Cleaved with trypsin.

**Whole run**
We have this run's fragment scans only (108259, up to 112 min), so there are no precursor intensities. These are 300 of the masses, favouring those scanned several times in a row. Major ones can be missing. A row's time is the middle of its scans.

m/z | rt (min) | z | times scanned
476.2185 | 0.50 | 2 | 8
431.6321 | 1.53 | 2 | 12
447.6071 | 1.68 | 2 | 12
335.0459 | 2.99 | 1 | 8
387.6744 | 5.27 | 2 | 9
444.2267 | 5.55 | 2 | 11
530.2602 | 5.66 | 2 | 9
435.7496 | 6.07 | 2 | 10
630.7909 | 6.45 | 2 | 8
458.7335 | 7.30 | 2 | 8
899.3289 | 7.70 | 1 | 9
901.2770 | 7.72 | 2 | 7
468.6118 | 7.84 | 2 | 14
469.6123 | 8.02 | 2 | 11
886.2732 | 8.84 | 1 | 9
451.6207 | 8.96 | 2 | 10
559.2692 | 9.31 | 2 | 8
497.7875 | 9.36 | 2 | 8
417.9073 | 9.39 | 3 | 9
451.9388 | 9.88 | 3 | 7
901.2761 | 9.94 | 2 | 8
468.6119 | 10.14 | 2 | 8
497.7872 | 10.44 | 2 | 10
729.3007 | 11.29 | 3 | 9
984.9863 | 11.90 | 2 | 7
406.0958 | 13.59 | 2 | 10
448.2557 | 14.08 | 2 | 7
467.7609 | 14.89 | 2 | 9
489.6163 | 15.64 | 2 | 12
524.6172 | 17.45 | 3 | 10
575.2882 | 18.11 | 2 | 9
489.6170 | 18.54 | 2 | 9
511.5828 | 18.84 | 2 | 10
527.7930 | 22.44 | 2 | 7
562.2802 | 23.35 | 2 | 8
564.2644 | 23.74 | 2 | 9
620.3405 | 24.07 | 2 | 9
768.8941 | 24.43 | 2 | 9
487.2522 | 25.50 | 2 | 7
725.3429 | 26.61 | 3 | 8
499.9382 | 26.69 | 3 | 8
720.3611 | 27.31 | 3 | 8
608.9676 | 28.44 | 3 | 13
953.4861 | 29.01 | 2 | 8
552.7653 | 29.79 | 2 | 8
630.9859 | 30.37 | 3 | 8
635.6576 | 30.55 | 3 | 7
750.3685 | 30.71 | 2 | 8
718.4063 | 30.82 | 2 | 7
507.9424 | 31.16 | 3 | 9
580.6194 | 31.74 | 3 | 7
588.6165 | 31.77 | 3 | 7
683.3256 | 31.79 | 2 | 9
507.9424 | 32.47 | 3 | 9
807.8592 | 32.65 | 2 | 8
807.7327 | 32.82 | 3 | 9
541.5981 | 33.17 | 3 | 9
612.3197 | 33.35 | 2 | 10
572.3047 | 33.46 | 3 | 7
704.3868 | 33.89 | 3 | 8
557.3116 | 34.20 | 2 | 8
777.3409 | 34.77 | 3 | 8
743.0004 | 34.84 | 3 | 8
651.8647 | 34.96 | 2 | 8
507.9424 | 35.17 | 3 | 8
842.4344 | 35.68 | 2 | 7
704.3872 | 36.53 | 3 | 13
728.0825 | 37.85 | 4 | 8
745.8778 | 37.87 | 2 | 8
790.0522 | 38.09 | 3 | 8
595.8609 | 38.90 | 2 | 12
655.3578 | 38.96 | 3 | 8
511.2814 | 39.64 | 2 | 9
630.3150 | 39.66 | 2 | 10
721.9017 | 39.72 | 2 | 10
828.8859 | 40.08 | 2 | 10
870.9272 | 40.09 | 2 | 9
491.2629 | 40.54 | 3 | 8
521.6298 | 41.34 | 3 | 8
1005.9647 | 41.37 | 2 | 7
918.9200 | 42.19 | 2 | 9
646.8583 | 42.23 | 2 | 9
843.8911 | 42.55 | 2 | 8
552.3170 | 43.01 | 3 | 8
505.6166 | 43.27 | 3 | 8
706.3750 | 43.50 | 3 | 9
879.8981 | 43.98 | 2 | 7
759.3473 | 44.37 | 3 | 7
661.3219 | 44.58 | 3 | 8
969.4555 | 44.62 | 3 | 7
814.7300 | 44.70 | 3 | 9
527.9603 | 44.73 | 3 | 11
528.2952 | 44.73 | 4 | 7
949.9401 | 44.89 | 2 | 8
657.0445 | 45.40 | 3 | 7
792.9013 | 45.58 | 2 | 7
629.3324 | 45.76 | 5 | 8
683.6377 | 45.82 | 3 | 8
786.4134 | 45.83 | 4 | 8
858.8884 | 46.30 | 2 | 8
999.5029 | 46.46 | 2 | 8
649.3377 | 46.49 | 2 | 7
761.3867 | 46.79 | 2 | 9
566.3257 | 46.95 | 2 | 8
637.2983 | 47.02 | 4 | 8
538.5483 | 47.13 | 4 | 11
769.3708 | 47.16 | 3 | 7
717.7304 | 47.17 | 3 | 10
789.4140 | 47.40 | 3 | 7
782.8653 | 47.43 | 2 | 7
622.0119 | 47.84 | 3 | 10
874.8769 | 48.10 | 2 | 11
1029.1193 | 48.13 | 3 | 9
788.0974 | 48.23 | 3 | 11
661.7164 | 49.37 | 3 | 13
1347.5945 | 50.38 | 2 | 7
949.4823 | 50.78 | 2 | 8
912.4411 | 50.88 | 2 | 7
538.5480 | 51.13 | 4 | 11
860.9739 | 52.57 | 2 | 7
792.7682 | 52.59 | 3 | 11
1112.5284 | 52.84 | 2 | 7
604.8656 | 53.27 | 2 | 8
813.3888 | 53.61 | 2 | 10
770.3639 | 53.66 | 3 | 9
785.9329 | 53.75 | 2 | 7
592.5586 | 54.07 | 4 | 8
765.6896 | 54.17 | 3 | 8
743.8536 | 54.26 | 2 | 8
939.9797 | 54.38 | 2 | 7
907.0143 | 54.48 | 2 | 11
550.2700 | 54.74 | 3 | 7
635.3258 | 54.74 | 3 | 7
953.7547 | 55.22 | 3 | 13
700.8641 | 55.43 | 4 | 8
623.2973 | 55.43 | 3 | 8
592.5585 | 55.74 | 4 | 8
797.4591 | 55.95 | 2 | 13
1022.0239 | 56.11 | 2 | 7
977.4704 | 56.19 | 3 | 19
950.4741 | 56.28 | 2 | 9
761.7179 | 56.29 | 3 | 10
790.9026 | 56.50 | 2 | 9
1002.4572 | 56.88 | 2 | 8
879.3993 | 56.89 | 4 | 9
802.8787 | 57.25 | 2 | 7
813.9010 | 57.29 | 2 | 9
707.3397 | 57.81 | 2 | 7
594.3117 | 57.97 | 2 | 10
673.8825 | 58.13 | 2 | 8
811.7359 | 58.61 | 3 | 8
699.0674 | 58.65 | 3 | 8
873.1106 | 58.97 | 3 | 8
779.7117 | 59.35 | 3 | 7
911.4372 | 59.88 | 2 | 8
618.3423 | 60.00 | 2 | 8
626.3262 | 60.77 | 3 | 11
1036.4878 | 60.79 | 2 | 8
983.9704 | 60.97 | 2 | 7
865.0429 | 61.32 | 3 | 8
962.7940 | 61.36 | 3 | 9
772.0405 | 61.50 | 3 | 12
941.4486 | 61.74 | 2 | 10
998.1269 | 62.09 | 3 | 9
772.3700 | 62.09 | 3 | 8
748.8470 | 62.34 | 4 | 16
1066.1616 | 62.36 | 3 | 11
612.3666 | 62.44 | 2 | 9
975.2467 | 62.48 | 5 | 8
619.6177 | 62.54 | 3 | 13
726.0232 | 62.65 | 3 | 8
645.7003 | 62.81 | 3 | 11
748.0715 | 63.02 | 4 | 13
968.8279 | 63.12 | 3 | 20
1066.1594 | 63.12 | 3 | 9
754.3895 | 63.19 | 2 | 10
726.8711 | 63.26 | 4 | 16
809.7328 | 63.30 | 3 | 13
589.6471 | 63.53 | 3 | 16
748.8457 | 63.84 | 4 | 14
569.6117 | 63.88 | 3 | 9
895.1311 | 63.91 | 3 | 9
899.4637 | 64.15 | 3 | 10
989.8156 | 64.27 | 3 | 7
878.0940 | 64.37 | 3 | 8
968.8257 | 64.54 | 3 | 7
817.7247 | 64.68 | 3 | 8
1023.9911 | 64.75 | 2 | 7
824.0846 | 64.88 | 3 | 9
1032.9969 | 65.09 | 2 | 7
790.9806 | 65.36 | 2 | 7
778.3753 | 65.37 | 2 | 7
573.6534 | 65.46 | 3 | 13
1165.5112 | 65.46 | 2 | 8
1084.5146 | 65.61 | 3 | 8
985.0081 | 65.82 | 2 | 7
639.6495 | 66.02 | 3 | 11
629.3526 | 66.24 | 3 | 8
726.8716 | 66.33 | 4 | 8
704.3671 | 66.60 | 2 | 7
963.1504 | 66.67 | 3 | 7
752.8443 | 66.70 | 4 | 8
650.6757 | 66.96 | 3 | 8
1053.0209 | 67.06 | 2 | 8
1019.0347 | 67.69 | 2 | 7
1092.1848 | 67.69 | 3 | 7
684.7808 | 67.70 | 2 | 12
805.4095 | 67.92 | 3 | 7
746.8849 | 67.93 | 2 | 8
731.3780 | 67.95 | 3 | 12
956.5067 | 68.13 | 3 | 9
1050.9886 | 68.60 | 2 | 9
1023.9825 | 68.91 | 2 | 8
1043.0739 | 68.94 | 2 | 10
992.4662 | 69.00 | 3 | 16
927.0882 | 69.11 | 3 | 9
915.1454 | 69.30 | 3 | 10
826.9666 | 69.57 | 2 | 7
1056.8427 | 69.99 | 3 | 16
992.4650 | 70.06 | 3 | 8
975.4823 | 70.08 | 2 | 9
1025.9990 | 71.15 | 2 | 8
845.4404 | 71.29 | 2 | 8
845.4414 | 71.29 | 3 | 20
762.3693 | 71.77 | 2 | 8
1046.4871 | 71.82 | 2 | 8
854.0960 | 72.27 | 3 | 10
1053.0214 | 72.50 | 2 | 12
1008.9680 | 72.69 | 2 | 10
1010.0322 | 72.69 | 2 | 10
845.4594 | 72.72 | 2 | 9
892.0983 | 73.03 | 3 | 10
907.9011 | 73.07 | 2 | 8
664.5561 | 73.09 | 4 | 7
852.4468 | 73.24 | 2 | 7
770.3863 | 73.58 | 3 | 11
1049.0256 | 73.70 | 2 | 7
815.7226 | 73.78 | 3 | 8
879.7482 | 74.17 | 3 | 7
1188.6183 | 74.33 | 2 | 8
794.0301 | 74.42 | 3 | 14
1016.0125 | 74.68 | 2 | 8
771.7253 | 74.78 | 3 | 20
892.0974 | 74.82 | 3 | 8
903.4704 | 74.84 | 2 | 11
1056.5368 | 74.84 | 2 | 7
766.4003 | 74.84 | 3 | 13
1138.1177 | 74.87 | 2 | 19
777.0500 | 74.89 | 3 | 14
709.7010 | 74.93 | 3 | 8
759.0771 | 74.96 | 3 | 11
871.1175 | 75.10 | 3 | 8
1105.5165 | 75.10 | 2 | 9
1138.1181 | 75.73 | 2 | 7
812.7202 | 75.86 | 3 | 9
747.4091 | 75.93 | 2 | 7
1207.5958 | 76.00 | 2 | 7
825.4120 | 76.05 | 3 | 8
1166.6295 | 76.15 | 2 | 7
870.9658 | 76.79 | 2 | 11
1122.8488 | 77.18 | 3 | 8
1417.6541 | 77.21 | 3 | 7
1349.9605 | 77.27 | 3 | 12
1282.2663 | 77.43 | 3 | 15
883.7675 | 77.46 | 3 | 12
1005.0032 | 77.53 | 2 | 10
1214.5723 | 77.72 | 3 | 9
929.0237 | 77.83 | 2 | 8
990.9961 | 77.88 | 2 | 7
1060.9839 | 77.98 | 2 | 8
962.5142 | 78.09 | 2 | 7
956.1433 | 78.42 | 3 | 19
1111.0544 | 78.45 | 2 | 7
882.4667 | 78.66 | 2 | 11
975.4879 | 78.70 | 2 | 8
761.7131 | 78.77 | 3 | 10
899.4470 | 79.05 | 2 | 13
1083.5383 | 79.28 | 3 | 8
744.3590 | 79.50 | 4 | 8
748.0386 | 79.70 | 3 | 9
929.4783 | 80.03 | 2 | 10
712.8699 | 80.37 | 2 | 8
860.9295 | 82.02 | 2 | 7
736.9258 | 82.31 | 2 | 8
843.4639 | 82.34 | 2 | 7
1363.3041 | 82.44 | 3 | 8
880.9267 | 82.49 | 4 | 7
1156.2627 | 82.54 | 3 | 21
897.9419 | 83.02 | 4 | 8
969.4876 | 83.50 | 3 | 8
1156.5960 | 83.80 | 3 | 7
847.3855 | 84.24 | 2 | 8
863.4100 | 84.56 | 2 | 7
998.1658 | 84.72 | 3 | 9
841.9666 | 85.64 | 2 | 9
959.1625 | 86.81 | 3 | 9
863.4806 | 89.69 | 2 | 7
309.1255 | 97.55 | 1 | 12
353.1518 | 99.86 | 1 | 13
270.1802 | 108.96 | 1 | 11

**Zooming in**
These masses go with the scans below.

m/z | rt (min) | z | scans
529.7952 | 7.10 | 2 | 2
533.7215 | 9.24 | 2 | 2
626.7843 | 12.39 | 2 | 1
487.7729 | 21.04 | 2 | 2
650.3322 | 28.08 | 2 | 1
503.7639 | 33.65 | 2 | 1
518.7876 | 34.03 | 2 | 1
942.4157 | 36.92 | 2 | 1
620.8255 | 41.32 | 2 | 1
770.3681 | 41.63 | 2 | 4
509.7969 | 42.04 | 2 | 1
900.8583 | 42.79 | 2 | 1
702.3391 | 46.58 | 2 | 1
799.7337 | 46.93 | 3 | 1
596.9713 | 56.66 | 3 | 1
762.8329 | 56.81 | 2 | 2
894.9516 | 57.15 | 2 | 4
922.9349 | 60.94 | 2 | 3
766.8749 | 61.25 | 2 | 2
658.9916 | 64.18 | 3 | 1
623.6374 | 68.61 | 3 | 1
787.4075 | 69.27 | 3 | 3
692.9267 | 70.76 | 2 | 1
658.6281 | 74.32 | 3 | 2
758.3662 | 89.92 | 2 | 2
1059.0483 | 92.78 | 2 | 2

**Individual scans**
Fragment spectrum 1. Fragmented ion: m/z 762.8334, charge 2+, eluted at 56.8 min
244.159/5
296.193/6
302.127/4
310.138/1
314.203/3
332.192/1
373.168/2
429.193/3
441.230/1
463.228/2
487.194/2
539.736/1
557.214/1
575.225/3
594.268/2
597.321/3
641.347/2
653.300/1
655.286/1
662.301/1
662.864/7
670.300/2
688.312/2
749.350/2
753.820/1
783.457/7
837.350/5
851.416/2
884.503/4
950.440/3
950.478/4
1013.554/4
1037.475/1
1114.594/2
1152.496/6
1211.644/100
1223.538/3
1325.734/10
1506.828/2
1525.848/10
Annotation: {"302.127": "b_3+", "332.192": "y_3+", "373.168": "b_4+", "463.228": "y_4+", "557.214": "b_6-H2O+", "575.225": "b_6+", "594.268": "y_5+", "653.300": "y_12-NH3++", "670.300": "b_7-H2O+", "688.312": "b_7+", "753.820": "p-H2O++", "837.350": "y_7+", "950.440": "y_8+", "1037.475": "y_9+", "1152.496": "y_10+", "1223.538": "y_11+"}
Likeliest peptide: SDVADSLENMMNAK [0.99]

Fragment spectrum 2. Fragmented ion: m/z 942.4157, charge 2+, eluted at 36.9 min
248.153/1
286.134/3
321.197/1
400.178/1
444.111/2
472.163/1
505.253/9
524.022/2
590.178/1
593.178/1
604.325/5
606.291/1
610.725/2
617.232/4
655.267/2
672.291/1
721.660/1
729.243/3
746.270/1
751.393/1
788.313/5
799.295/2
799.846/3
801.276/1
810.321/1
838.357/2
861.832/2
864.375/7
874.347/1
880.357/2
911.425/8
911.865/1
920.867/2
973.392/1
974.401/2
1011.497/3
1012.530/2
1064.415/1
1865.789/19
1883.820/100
Annotation: {"286.134": "b_3+", "400.178": "b_4+", "505.253": "y_5+", "604.325": "y_6+", "617.232": "b_6+", "729.243": "b_7-NH3+", "746.270": "b_7+", "751.393": "y_7+", "799.846": "y_14++", "864.375": "y_15++", "874.347": "b_8+", "911.425": "y_8+", "973.392": "b_9+", "974.401": "b_9+ isotope", "1883.820": "p+"}
Likeliest peptide: GVENGC(+57.02)EQVC(+57.02)FVDAATK [0.99]

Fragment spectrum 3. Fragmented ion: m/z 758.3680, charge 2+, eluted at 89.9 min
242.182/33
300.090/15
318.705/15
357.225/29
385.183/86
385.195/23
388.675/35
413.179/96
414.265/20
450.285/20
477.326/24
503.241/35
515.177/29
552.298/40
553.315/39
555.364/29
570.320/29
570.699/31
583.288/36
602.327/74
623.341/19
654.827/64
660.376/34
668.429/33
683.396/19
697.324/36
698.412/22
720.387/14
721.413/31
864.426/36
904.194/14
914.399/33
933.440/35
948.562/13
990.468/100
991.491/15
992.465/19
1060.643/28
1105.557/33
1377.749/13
Annotation: {"413.179": "b_4+", "583.288": "b_6+", "602.327": "y_5+", "914.399": "b_9+", "933.440": "y_8+", "990.468": "y_9+"}
Likeliest peptide: C(+39.99)VGIIGAMEQEVAR [0.30]; else none of these [0.70]

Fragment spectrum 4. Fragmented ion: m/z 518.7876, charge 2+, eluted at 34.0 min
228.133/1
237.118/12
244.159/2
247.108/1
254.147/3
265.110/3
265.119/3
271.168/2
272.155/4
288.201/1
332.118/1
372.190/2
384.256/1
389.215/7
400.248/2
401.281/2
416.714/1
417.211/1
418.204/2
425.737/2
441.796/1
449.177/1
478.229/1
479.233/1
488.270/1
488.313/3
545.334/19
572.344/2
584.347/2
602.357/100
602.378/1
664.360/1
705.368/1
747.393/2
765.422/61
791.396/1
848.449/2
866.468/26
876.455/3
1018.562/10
Annotation: {"244.159": "a_3+", "254.147": "b_3-H2O+", "272.155": "b_3+", "288.201": "y_2+", "384.256": "y_3-NH3+", "401.281": "y_3+", "417.211": "b_4-H2O+", "488.313": "y_4+", "545.334": "y_5+", "584.347": "y_6-H2O+", "602.357": "y_6+", "747.393": "y_7-H2O+", "765.422": "y_7+", "848.449": "y_8-H2O+", "866.468": "y_8+"}
Likeliest peptide: GLTYGGSLIR [0.99]

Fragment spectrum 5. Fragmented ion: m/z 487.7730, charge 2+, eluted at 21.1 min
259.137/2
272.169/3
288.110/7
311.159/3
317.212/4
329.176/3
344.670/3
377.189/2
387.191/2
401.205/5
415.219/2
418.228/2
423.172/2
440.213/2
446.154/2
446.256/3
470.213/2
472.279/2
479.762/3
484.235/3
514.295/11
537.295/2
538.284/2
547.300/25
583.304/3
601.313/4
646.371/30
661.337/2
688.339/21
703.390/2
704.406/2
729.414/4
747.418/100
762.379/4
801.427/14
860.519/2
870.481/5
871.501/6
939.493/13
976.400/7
Annotation: {"317.212": "y_3+", "329.176": "b_3+", "446.256": "y_4+", "547.300": "y_5+", "646.371": "y_6+", "729.414": "y_7-H2O+", "747.418": "y_7+", "860.519": "y_8+"}
Likeliest peptide: NITVTEGLK [0.95]

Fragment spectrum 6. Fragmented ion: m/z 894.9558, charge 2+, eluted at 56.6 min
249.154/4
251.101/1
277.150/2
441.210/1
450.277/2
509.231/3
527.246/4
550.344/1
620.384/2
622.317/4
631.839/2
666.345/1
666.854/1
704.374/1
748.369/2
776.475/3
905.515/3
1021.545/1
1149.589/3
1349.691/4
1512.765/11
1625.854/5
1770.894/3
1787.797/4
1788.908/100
Annotation: {"249.154": "a_2+", "277.150": "b_2+", "450.277": "y_3+", "509.231": "b_4-H2O+", "527.246": "b_4+", "620.384": "y_5+", "622.317": "b_5-H2O+", "631.839": "y_11++", "666.345": "y_12-H2O++", "748.369": "y_13-NH3++", "776.475": "y_7+", "905.515": "y_8+", "1149.589": "y_10+", "1349.691": "y_12+", "1512.765": "y_13+", "1625.854": "y_14+", "1788.908": "p+"}
Likeliest peptide: YLYSIEDEGVAVFKR [0.99]

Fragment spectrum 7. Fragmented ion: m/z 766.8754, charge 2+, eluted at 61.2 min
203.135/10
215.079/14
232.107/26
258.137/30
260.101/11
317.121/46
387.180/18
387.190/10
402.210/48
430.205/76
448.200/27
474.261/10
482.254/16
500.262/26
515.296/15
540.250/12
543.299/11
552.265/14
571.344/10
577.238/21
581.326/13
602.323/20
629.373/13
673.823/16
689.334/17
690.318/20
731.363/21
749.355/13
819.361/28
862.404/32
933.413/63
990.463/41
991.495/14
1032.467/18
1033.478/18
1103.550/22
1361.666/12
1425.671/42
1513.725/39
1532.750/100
Annotation: {"232.107": "a_2+", "260.101": "b_2+", "317.121": "b_3+", "430.205": "b_4+", "474.261": "y_4+", "515.296": "a_5+", "543.299": "b_5+", "602.323": "y_5+", "731.363": "y_6+", "862.404": "y_7+", "990.463": "y_9+", "1103.550": "y_10+", "1532.750": "p+"}
Likeliest peptide: C(+57.02)VGIIGAMEQEVAR [0.90]

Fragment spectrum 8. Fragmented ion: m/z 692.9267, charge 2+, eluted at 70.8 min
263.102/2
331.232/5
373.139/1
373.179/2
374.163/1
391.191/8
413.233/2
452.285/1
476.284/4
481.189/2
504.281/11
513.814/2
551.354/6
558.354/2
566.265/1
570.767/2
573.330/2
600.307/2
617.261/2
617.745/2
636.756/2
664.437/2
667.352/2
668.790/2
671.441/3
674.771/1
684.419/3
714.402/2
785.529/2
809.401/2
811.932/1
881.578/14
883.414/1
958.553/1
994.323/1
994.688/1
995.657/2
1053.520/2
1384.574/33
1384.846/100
Annotation: {"331.232": "y_3+", "373.179": "b_3-H2O+", "374.163": "b_3-NH3+", "391.191": "b_3+", "476.284": "a_4+", "504.281": "b_4+", "558.354": "y_5+", "671.441": "y_6+", "684.419": "p-NH3++", "714.402": "b_6+", "881.578": "y_8+", "1384.846": "p+"}
Likeliest peptide: KFDIPIIQVIAK [0.90]

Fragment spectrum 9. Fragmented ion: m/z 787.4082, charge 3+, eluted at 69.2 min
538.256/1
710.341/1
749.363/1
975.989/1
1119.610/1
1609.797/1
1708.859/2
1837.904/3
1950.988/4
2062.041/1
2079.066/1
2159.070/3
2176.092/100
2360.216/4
Annotation: {"538.256": "y_4+", "710.341": "y_6+", "975.989": "y_17++", "1609.797": "y_14+", "1708.859": "y_15+", "1837.904": "y_16+", "1950.988": "y_17+", "2062.041": "y_18-NH3+", "2079.066": "y_18+", "2159.070": "y_19-NH3+", "2176.092": "y_19+", "2360.216": "p+"}
Likeliest peptide: AIPQLEVIRPADAFETAEAYR [0.90]

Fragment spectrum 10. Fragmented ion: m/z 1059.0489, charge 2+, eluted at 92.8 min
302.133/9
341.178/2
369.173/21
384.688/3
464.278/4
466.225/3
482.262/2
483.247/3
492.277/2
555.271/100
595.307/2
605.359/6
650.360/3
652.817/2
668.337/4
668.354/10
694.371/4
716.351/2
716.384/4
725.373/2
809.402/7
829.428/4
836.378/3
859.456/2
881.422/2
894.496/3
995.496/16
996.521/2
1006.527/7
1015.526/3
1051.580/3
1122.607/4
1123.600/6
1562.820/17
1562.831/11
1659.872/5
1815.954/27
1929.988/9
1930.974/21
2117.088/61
Annotation: {"302.133": "y_3+", "369.173": "PGVD internal", "466.225": "PGVDP internal", "555.271": "y_6+", "595.307": "PTELPG internal", "650.360": "y_7-H2O+", "668.354": "y_7+", "716.351": "b_12-H2O++", "725.373": "b_12++", "894.496": "b_7+", "995.496": "y_10+", "1122.607": "b_9+", "1562.820": "b_13+", "1659.872": "b_14+", "1815.954": "b_16+", "1930.974": "b_17+", "2117.088": "p+"}
Likeliest peptide: KIPFFNFEVPTELPGVDPA [0.90]

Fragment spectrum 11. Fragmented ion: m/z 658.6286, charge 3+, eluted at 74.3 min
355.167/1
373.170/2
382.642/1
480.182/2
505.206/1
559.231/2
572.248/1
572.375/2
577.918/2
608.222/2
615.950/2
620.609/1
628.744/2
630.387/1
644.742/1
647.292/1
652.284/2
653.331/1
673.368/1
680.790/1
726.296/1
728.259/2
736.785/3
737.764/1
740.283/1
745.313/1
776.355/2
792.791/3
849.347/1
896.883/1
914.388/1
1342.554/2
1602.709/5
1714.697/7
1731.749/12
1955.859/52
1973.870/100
Annotation: no ion series assigned
Likeliest peptide: no reliable match

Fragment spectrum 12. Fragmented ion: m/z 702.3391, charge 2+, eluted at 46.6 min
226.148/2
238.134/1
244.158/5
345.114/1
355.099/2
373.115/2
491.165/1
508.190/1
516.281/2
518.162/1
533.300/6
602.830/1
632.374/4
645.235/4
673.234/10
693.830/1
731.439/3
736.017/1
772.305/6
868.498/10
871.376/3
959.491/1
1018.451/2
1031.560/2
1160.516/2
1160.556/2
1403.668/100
Annotation: {"355.099": "b_4-H2O+", "373.115": "b_4+", "516.281": "y_9++", "518.162": "b_5-H2O+", "533.300": "y_5+", "632.374": "y_6+", "673.234": "b_6+", "693.830": "p-NH3++", "731.439": "y_7+", "772.305": "b_7+", "868.498": "y_8+", "871.376": "b_8+", "1018.451": "b_9+", "1031.560": "y_9+", "1160.516": "b_11+", "1403.668": "p+"}
Likeliest peptide: C(+39.99)GATYHVVFAAPK [0.70]; else none of these [0.30]

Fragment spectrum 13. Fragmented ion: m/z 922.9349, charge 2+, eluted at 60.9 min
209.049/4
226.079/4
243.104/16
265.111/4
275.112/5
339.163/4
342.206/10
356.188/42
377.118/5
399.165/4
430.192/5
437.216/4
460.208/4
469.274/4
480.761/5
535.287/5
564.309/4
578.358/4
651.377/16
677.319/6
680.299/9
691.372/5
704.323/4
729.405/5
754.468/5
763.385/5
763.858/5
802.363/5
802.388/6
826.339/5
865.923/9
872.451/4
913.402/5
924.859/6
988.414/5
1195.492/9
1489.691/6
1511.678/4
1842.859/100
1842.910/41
Annotation: {"226.079": "b_2-NH3+", "243.104": "b_2+", "339.163": "b_3-NH3+", "356.188": "b_3+", "535.287": "b_5-NH3+", "651.377": "b_6+", "680.299": "y_5+", "691.372": "b_7-NH3+", "865.923": "y_15++", "1489.691": "y_13+"}
Likeliest peptide: NQLPVVGC(+57.02)APEWMSEK [0.55]; else none of these [0.45]

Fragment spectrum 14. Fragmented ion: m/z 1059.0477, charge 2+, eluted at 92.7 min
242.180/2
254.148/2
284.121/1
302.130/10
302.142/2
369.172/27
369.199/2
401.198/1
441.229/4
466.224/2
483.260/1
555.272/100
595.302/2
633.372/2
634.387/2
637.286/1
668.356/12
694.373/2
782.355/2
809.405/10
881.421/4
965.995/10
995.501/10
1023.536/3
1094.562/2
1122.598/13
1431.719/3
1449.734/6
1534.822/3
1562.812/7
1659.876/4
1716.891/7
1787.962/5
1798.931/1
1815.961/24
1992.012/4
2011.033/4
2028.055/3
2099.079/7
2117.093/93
Same precursor as scan 10 and at about the same time. Shared peaks include scan 10's b_9+, b_13+, b_14+, b_16+, y_3+, y_6+, y_7+ and y_10+.
Annotation: {"254.148": "PGV internal", "284.121": "y_3-H2O+", "302.130": "y_3+", "369.172": "PGVD internal", "401.198": "y_4+", "441.229": "PTEL internal", "466.224": "PGVDP internal", "555.272": "y_6+", "595.302": "PTELPG internal", "633.372": "b_5+", "668.356": "y_7+", "965.995": "b_17++", "995.501": "y_10+", "1023.536": "b_8+", "1094.562": "y_11+", "1122.598": "b_9+", "1431.719": "b_12-H2O+", "1449.734": "b_12+", "1534.822": "a_13+", "1562.812": "b_13+", "1659.876": "b_14+", "1716.891": "b_15+", "1787.962": "a_16+", "1798.931": "b_16-NH3+", "1815.961": "b_16+", "2011.033": "b_18-NH3+", "2028.055": "b_18+", "2117.093": "p+"}
Likeliest peptide: KIPFFNFEVPTELPGVDPA [0.99]

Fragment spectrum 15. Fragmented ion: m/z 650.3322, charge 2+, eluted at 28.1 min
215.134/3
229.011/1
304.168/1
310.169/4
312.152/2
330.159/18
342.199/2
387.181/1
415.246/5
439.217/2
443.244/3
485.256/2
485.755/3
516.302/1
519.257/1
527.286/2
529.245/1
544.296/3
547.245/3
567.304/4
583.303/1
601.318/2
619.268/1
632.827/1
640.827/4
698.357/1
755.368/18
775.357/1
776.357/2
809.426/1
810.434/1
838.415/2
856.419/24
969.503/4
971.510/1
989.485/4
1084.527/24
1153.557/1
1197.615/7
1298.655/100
Annotation: {"312.152": "b_3-H2O+", "342.199": "LDL internal", "439.217": "y_3+", "443.244": "b_4+", "485.256": "y_8++", "485.755": "y_8++ isotope", "516.302": "a_5+", "544.296": "b_5+", "567.304": "y_4+", "583.303": "b_6-H2O+", "601.318": "b_6+", "640.827": "p-H2O++", "698.357": "y_5+", "755.368": "y_6+", "838.415": "y_7-H2O+", "856.419": "y_7+", "969.503": "y_8+", "989.485": "b_9+", "1084.527": "y_9+", "1197.615": "y_10+", "1298.655": "p+"}
Likeliest peptide: TLDLTGMKEYK at M+1 [0.99]

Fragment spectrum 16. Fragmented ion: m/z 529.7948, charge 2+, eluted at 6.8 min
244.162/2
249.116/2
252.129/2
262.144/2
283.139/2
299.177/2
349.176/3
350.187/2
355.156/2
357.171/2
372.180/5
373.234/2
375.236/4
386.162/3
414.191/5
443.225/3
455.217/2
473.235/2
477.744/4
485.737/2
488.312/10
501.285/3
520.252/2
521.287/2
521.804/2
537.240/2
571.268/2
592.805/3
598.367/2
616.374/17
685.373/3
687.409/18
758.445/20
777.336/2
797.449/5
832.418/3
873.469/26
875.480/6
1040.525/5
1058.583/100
Annotation: {"262.144": "y_2+", "283.139": "b_3-H2O+", "355.156": "b_4-NH3+", "372.180": "b_4+", "375.236": "y_3+", "386.162": "DAAQ internal", "443.225": "b_5+", "488.312": "y_4+", "501.285": "y_9++", "521.287": "p-NH3++", "571.268": "b_6+", "598.367": "y_5-H2O+", "616.374": "y_5+", "687.409": "y_6+", "758.445": "y_7+", "797.449": "b_8+", "873.469": "y_8+", "1058.583": "p+"}
Likeliest peptide: GKDAAQIISR [0.99]

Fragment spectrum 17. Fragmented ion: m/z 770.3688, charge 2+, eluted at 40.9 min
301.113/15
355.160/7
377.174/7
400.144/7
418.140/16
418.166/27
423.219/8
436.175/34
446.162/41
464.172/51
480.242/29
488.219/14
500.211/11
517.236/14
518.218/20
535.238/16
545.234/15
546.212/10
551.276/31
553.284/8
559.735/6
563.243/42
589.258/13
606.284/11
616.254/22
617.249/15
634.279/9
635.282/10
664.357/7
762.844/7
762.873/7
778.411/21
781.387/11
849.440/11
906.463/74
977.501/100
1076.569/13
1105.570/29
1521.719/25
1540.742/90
Annotation: {"301.113": "b_3+", "423.219": "y_3+", "446.162": "b_4-H2O+", "464.172": "b_4+", "480.242": "y_4+", "545.234": "b_5-H2O+", "546.212": "b_5-NH3+", "551.276": "y_5+", "563.243": "b_5+", "606.284": "a_6+", "617.249": "b_6-NH3+", "634.279": "b_6+", "664.357": "y_6+", "778.411": "y_7+", "849.440": "y_8+", "906.463": "y_9+", "977.501": "y_10+", "1076.569": "y_11+"}
Likeliest peptide: EGNYVAGANIAGFEK [0.99]

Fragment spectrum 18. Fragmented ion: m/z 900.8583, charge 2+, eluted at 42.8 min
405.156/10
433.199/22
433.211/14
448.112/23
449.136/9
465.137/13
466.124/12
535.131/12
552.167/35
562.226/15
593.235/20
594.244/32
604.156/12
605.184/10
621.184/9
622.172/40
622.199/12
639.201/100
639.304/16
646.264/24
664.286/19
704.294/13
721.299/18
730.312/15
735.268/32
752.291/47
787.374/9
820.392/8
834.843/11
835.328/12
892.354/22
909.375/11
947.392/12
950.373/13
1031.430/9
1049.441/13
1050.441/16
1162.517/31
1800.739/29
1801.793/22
Annotation: {"433.211": "b_4+", "448.112": "y_4-NH3+", "465.137": "y_4+", "552.167": "y_5+", "593.235": "b_5+", "621.184": "y_6-H2O+", "622.172": "y_6-NH3+", "639.201": "y_6+", "646.264": "b_6-H2O+", "664.286": "b_6+", "721.299": "b_7+", "735.268": "y_7-NH3+", "752.291": "y_7+", "892.354": "p-NH3++", "950.373": "b_10+", "1031.430": "b_11-H2O+", "1049.441": "b_11+", "1050.441": "b_11+ isotope", "1162.517": "b_12+"}
Likeliest peptide: TSMIC(+57.02)AGGDGVISSC(+57.02)NGD [0.99]

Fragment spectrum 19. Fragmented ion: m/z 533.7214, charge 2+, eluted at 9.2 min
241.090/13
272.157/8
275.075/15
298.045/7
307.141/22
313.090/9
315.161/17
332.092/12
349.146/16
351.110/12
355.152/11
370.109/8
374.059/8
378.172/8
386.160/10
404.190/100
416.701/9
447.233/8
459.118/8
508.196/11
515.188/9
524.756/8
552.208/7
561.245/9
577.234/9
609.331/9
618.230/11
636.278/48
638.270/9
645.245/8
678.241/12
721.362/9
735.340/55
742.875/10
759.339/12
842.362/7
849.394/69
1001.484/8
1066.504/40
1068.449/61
Annotation: {"307.141": "y_2+", "315.161": "NVT internal", "404.190": "y_3+", "515.188": "b_5-NH3+", "636.278": "y_5+", "645.245": "b_6-H2O+", "735.340": "y_6+", "849.394": "y_7+"}
Likeliest peptide: GC(+57.02)NVTMPC(+57.02)K [0.90]

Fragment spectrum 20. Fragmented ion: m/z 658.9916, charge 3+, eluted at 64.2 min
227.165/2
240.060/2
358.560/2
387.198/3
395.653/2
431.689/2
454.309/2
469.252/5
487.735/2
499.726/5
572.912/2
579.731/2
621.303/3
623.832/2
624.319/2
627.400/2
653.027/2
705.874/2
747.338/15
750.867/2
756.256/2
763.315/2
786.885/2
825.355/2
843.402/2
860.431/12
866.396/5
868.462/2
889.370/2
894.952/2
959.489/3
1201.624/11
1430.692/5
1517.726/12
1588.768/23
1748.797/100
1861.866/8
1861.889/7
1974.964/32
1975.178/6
Annotation: {"387.198": "b_3+", "469.252": "y_3+", "747.338": "y_5+", "843.402": "y_6-NH3+", "860.431": "y_6+", "866.396": "y_14-NH3++", "959.489": "y_7+", "1201.624": "y_9+", "1430.692": "y_11+", "1517.726": "y_12+", "1588.768": "y_13+", "1748.797": "y_14+", "1861.889": "y_15+", "1974.964": "p+"}
Likeliest peptide: LIC(+57.02)ASNDNKVLYDFFR [0.99]

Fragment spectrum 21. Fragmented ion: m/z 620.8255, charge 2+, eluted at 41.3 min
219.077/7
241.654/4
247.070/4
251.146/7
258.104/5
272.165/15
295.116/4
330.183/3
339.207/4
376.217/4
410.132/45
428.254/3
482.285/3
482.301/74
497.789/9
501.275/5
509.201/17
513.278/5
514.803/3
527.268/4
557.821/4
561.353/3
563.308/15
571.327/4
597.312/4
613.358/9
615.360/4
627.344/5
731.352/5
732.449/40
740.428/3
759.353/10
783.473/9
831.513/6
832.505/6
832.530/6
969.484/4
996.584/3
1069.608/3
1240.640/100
Annotation: {"219.077": "a_2+", "247.070": "b_2+", "251.146": "LH internal", "272.165": "y_2+", "376.217": "YVL internal", "410.132": "b_3+", "482.301": "y_4+", "497.789": "y_8++", "509.201": "b_4+", "513.278": "YVLH internal", "563.308": "y_9++", "731.352": "a_6+", "732.449": "y_6+", "759.353": "b_6+", "831.513": "y_7+", "969.484": "b_8+", "1240.640": "p+"}
Likeliest peptide: DMYVLHPLPR [0.99]

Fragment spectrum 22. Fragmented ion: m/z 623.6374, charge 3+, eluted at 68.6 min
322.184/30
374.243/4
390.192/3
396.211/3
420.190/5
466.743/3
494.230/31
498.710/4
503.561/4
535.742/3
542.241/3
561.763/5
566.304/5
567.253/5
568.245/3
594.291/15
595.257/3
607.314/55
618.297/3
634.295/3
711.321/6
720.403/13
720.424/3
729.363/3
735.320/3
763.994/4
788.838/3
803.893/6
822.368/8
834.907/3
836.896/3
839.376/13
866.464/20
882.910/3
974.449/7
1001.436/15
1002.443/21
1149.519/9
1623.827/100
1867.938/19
Annotation: {"322.184": "y_2+", "374.243": "FIL internal", "420.190": "b_7++", "494.230": "y_4+", "594.291": "PRPDQ internal", "607.314": "y_5+", "711.321": "b_6+", "720.403": "y_6+", "803.893": "y_13-NH3++", "822.368": "b_7-NH3+", "839.376": "b_7+", "974.449": "a_8+", "1002.443": "b_8+", "1149.519": "b_9+", "1623.827": "y_13+"}
Likeliest peptide: NMPRPDQYFILGDFR [0.99]

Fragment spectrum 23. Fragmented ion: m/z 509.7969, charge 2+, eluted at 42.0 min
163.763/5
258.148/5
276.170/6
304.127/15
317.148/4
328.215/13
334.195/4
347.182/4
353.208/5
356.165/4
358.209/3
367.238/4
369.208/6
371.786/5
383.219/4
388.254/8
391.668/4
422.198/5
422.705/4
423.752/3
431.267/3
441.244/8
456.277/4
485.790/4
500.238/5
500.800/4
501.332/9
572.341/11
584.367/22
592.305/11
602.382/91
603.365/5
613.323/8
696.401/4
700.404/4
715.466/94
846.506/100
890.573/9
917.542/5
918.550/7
Annotation: {"258.148": "y_2-NH3+", "304.127": "b_3+", "388.254": "y_3+", "423.752": "y_7++", "456.277": "TLLQ internal", "500.800": "p-H2O++", "501.332": "y_4+", "584.367": "y_5-H2O+", "602.382": "y_5+", "613.323": "b_6-H2O+", "715.466": "y_6+", "846.506": "y_7+", "917.542": "y_8+"}
Likeliest peptide: TAMITLLQK [0.99]

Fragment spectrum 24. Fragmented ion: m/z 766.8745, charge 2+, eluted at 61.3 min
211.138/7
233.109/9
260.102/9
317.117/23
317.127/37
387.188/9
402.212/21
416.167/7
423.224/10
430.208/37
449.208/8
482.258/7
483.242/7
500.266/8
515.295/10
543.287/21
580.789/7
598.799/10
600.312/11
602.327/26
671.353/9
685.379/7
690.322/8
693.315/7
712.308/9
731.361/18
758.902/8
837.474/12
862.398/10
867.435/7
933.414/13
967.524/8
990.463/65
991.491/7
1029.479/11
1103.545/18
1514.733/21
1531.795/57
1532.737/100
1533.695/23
Same precursor as scan 7 and at about the same time. Recurring here: scan 7's b_3+, b_4+, b_5+, y_5+, y_6+, y_7+, y_9+ and y_10+.
Annotation: {"260.102": "b_2+", "317.127": "b_3+", "402.212": "a_4+", "430.208": "b_4+", "515.295": "a_5+", "543.287": "b_5+", "600.312": "b_6+", "602.327": "y_5+", "671.353": "b_7+", "731.361": "y_6+", "862.398": "y_7+", "990.463": "y_9+", "1103.545": "y_10+", "1532.737": "p+"}
Likeliest peptide: C(+57.02)VGIIGAMEQEVAR [0.99]

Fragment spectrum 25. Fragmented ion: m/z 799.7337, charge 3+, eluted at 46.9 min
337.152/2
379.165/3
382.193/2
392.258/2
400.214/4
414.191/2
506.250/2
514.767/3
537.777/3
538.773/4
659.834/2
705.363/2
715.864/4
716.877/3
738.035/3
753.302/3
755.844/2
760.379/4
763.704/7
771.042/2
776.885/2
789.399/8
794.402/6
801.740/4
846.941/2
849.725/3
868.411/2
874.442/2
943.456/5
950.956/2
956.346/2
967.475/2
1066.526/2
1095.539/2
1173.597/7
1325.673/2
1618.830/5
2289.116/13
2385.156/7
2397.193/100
Annotation: {"400.214": "b_4+", "715.864": "b_14++", "789.399": "b_15++", "874.442": "y_16++", "967.475": "y_8+", "1066.526": "b_20-H2O++", "1173.597": "b_11+", "1325.673": "y_12+", "2397.193": "p+"}
Likeliest peptide: AQSLIHGDLHTGSIFINEESTK [0.90]

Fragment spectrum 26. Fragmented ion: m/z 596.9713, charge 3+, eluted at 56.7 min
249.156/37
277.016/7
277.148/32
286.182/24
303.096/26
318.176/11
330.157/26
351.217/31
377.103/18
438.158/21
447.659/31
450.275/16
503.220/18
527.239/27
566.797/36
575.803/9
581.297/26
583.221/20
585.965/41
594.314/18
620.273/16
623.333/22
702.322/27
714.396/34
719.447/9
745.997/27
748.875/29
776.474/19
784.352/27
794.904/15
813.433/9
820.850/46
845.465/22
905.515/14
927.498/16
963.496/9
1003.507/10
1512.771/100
Same neutral mass as scan 6, at another charge and at about the same time. The peaks in common include that scan's b_2+, b_4+, y_3+, y_7+, y_8+ and y_13+.
Annotation: {"249.156": "a_2+", "277.148": "b_2+", "286.182": "y_2-NH3+", "450.275": "y_3+", "527.239": "b_4+", "623.333": "y_11-NH3++", "719.447": "y_6+", "776.474": "y_7+", "813.433": "y_14++", "905.515": "y_8+", "1003.507": "y_9-NH3+", "1512.771": "y_13+"}
Likeliest peptide: YLYSIEDEGVAVFKR [0.90]

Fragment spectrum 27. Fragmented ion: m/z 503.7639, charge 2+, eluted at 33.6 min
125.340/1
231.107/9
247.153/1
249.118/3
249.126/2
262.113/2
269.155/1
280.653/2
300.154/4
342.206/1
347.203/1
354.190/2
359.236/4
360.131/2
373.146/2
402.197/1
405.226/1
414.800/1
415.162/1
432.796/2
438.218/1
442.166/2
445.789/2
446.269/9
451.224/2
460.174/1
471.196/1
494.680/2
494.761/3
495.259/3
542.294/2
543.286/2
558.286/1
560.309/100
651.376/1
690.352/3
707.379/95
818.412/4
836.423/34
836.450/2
Annotation: {"300.154": "b_3+", "342.206": "y_3-NH3+", "354.190": "y_7++", "359.236": "y_3+", "446.269": "y_4+", "494.761": "p-H2O++", "495.259": "p-NH3++", "542.294": "y_6-H2O+", "543.286": "y_6-NH3+", "560.309": "y_6+", "690.352": "y_7-NH3+", "707.379": "y_7+", "818.412": "y_8-H2O+", "836.423": "y_8+"}
Likeliest peptide: GLEFGGSLAR [0.90]

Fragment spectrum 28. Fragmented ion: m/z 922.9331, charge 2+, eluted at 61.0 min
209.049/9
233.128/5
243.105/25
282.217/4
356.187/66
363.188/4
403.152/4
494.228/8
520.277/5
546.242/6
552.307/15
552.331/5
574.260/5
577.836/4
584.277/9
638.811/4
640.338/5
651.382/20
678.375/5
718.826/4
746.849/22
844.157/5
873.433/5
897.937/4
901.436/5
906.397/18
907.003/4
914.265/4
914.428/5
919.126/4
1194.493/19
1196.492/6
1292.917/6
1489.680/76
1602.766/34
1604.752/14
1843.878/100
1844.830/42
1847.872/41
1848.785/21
Annotation: {"243.105": "b_2+", "356.187": "b_3+", "363.188": "y_3+", "494.228": "y_4+", "552.307": "b_5+", "651.382": "b_6+", "906.397": "y_7+", "914.428": "p-NH3++", "1194.493": "y_10+", "1489.680": "y_13+", "1602.766": "y_14+"}
Likeliest peptide: NQLPVVGC(+57.02)APEWMSEK [0.90]

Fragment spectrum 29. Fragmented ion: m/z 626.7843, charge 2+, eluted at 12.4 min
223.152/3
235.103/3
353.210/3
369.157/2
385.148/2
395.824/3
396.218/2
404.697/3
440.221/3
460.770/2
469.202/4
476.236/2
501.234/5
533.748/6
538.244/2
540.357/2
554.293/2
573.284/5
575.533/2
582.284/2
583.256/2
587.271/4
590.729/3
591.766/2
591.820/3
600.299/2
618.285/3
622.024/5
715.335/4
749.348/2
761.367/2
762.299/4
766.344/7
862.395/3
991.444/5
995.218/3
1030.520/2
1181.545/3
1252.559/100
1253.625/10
Annotation: {"235.103": "b_5-H2O++", "469.202": "b_5-H2O+", "476.236": "y_8++", "533.748": "y_9++", "538.244": "y_4+", "582.284": "b_6-H2O+", "600.299": "b_6+", "618.285": "p-NH3++", "715.335": "b_7+", "749.348": "y_6-NH3+", "862.395": "b_8+", "991.444": "b_9+", "1181.545": "y_10+"}
Likeliest peptide: ADDGKIDFEDK [0.99]

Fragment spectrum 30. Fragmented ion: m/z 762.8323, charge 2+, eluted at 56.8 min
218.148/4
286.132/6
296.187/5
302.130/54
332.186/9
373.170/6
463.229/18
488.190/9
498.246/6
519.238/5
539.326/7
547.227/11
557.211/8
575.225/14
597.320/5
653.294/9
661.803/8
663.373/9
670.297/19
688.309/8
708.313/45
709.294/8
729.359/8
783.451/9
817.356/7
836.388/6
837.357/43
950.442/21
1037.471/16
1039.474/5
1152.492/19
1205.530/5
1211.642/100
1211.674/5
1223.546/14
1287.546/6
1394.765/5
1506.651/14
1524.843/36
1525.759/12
The same precursor as scan 1 and at about the same time. Recurring here: scan 1's b_7+, y_3+, y_4+, y_7+, y_8+, y_9+, y_10+ and y_11+.
Annotation: {"218.148": "y_2+", "302.130": "b_3+", "332.186": "y_3+", "373.170": "b_4+", "463.229": "y_4+", "488.190": "b_5+", "519.238": "y_9++", "557.211": "b_6-H2O+", "575.225": "b_6+", "653.294": "y_12-NH3++", "661.803": "y_12++", "670.297": "b_7-H2O+", "688.309": "b_7+", "708.313": "y_6+", "817.356": "b_8+", "837.357": "y_7+", "950.442": "y_8+", "1037.471": "y_9+", "1152.492": "y_10+", "1205.530": "y_11-H2O+", "1223.546": "y_11+"}
Likeliest peptide: SDVADSLENMMNAK [0.99]

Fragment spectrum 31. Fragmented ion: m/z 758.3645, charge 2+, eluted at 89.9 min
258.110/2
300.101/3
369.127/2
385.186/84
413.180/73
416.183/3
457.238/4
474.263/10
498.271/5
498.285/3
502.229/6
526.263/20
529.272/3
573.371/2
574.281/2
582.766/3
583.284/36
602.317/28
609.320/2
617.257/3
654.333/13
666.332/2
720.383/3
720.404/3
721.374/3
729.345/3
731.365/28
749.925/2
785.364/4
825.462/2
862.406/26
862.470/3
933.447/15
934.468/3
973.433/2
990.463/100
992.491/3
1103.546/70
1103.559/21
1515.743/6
Compared with scan 24, this peptide measures about 17.02 Da lighter. Recurring here: that scan's y_5+, y_6+, y_7+, y_9+ and y_10+. Shifted by that mass: that scan's b_3+ to 300.101, b_4+ to 413.180, b_5+ to 526.263, b_6+ to 583.284, b_7+ to 654.333.
Annotation: {"258.110": "EQ internal", "300.101": "b_3+", "385.186": "a_4+", "413.180": "b_4+", "457.238": "y_4-NH3+", "474.263": "y_4+", "498.271": "a_5+", "526.263": "b_5+", "583.284": "b_6+", "602.317": "y_5+", "654.333": "b_7+", "731.365": "y_6+", "785.364": "b_8+", "862.406": "y_7+", "933.447": "y_8+", "973.433": "y_9-NH3+", "990.463": "y_9+", "1103.546": "y_10+"}
Likeliest peptide: C(+39.99)VGIIGAMEQEVAR [0.70]; else none of these [0.30]

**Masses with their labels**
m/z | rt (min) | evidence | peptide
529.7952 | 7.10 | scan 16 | GKDAAQIISR
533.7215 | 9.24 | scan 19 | GC(+57.02)NVTMPC(+57.02)K
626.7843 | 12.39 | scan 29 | ADDGKIDFEDK
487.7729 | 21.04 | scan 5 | NITVTEGLK
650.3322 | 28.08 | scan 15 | TLDLTGMKEYK at M+1
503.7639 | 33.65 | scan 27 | GLEFGGSLAR
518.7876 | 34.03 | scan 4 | GLTYGGSLIR
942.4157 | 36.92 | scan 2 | GVENGC(+57.02)EQVC(+57.02)FVDAATK
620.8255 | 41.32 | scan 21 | DMYVLHPLPR
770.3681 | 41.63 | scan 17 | EGNYVAGANIAGFEK
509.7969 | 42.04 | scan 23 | TAMITLLQK
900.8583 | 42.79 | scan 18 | TSMIC(+57.02)AGGDGVISSC(+57.02)NGD
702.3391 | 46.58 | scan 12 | C(+39.99)GATYHVVFAAPK (uncertain)
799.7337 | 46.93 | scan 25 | AQSLIHGDLHTGSIFINEESTK
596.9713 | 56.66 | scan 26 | YLYSIEDEGVAVFKR
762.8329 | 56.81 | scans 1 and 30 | SDVADSLENMMNAK
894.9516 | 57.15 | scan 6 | YLYSIEDEGVAVFKR
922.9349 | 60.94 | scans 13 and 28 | NQLPVVGC(+57.02)APEWMSEK
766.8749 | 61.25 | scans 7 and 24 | C(+57.02)VGIIGAMEQEVAR
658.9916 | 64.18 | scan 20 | LIC(+57.02)ASNDNKVLYDFFR
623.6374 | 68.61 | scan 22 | NMPRPDQYFILGDFR
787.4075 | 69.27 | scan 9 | AIPQLEVIRPADAFETAEAYR
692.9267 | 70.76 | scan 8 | KFDIPIIQVIAK
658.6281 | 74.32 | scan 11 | unassigned
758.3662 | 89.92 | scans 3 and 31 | C(+39.99)VGIIGAMEQEVAR (uncertain)
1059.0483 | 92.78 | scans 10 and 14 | KIPFFNFEVPTELPGVDPA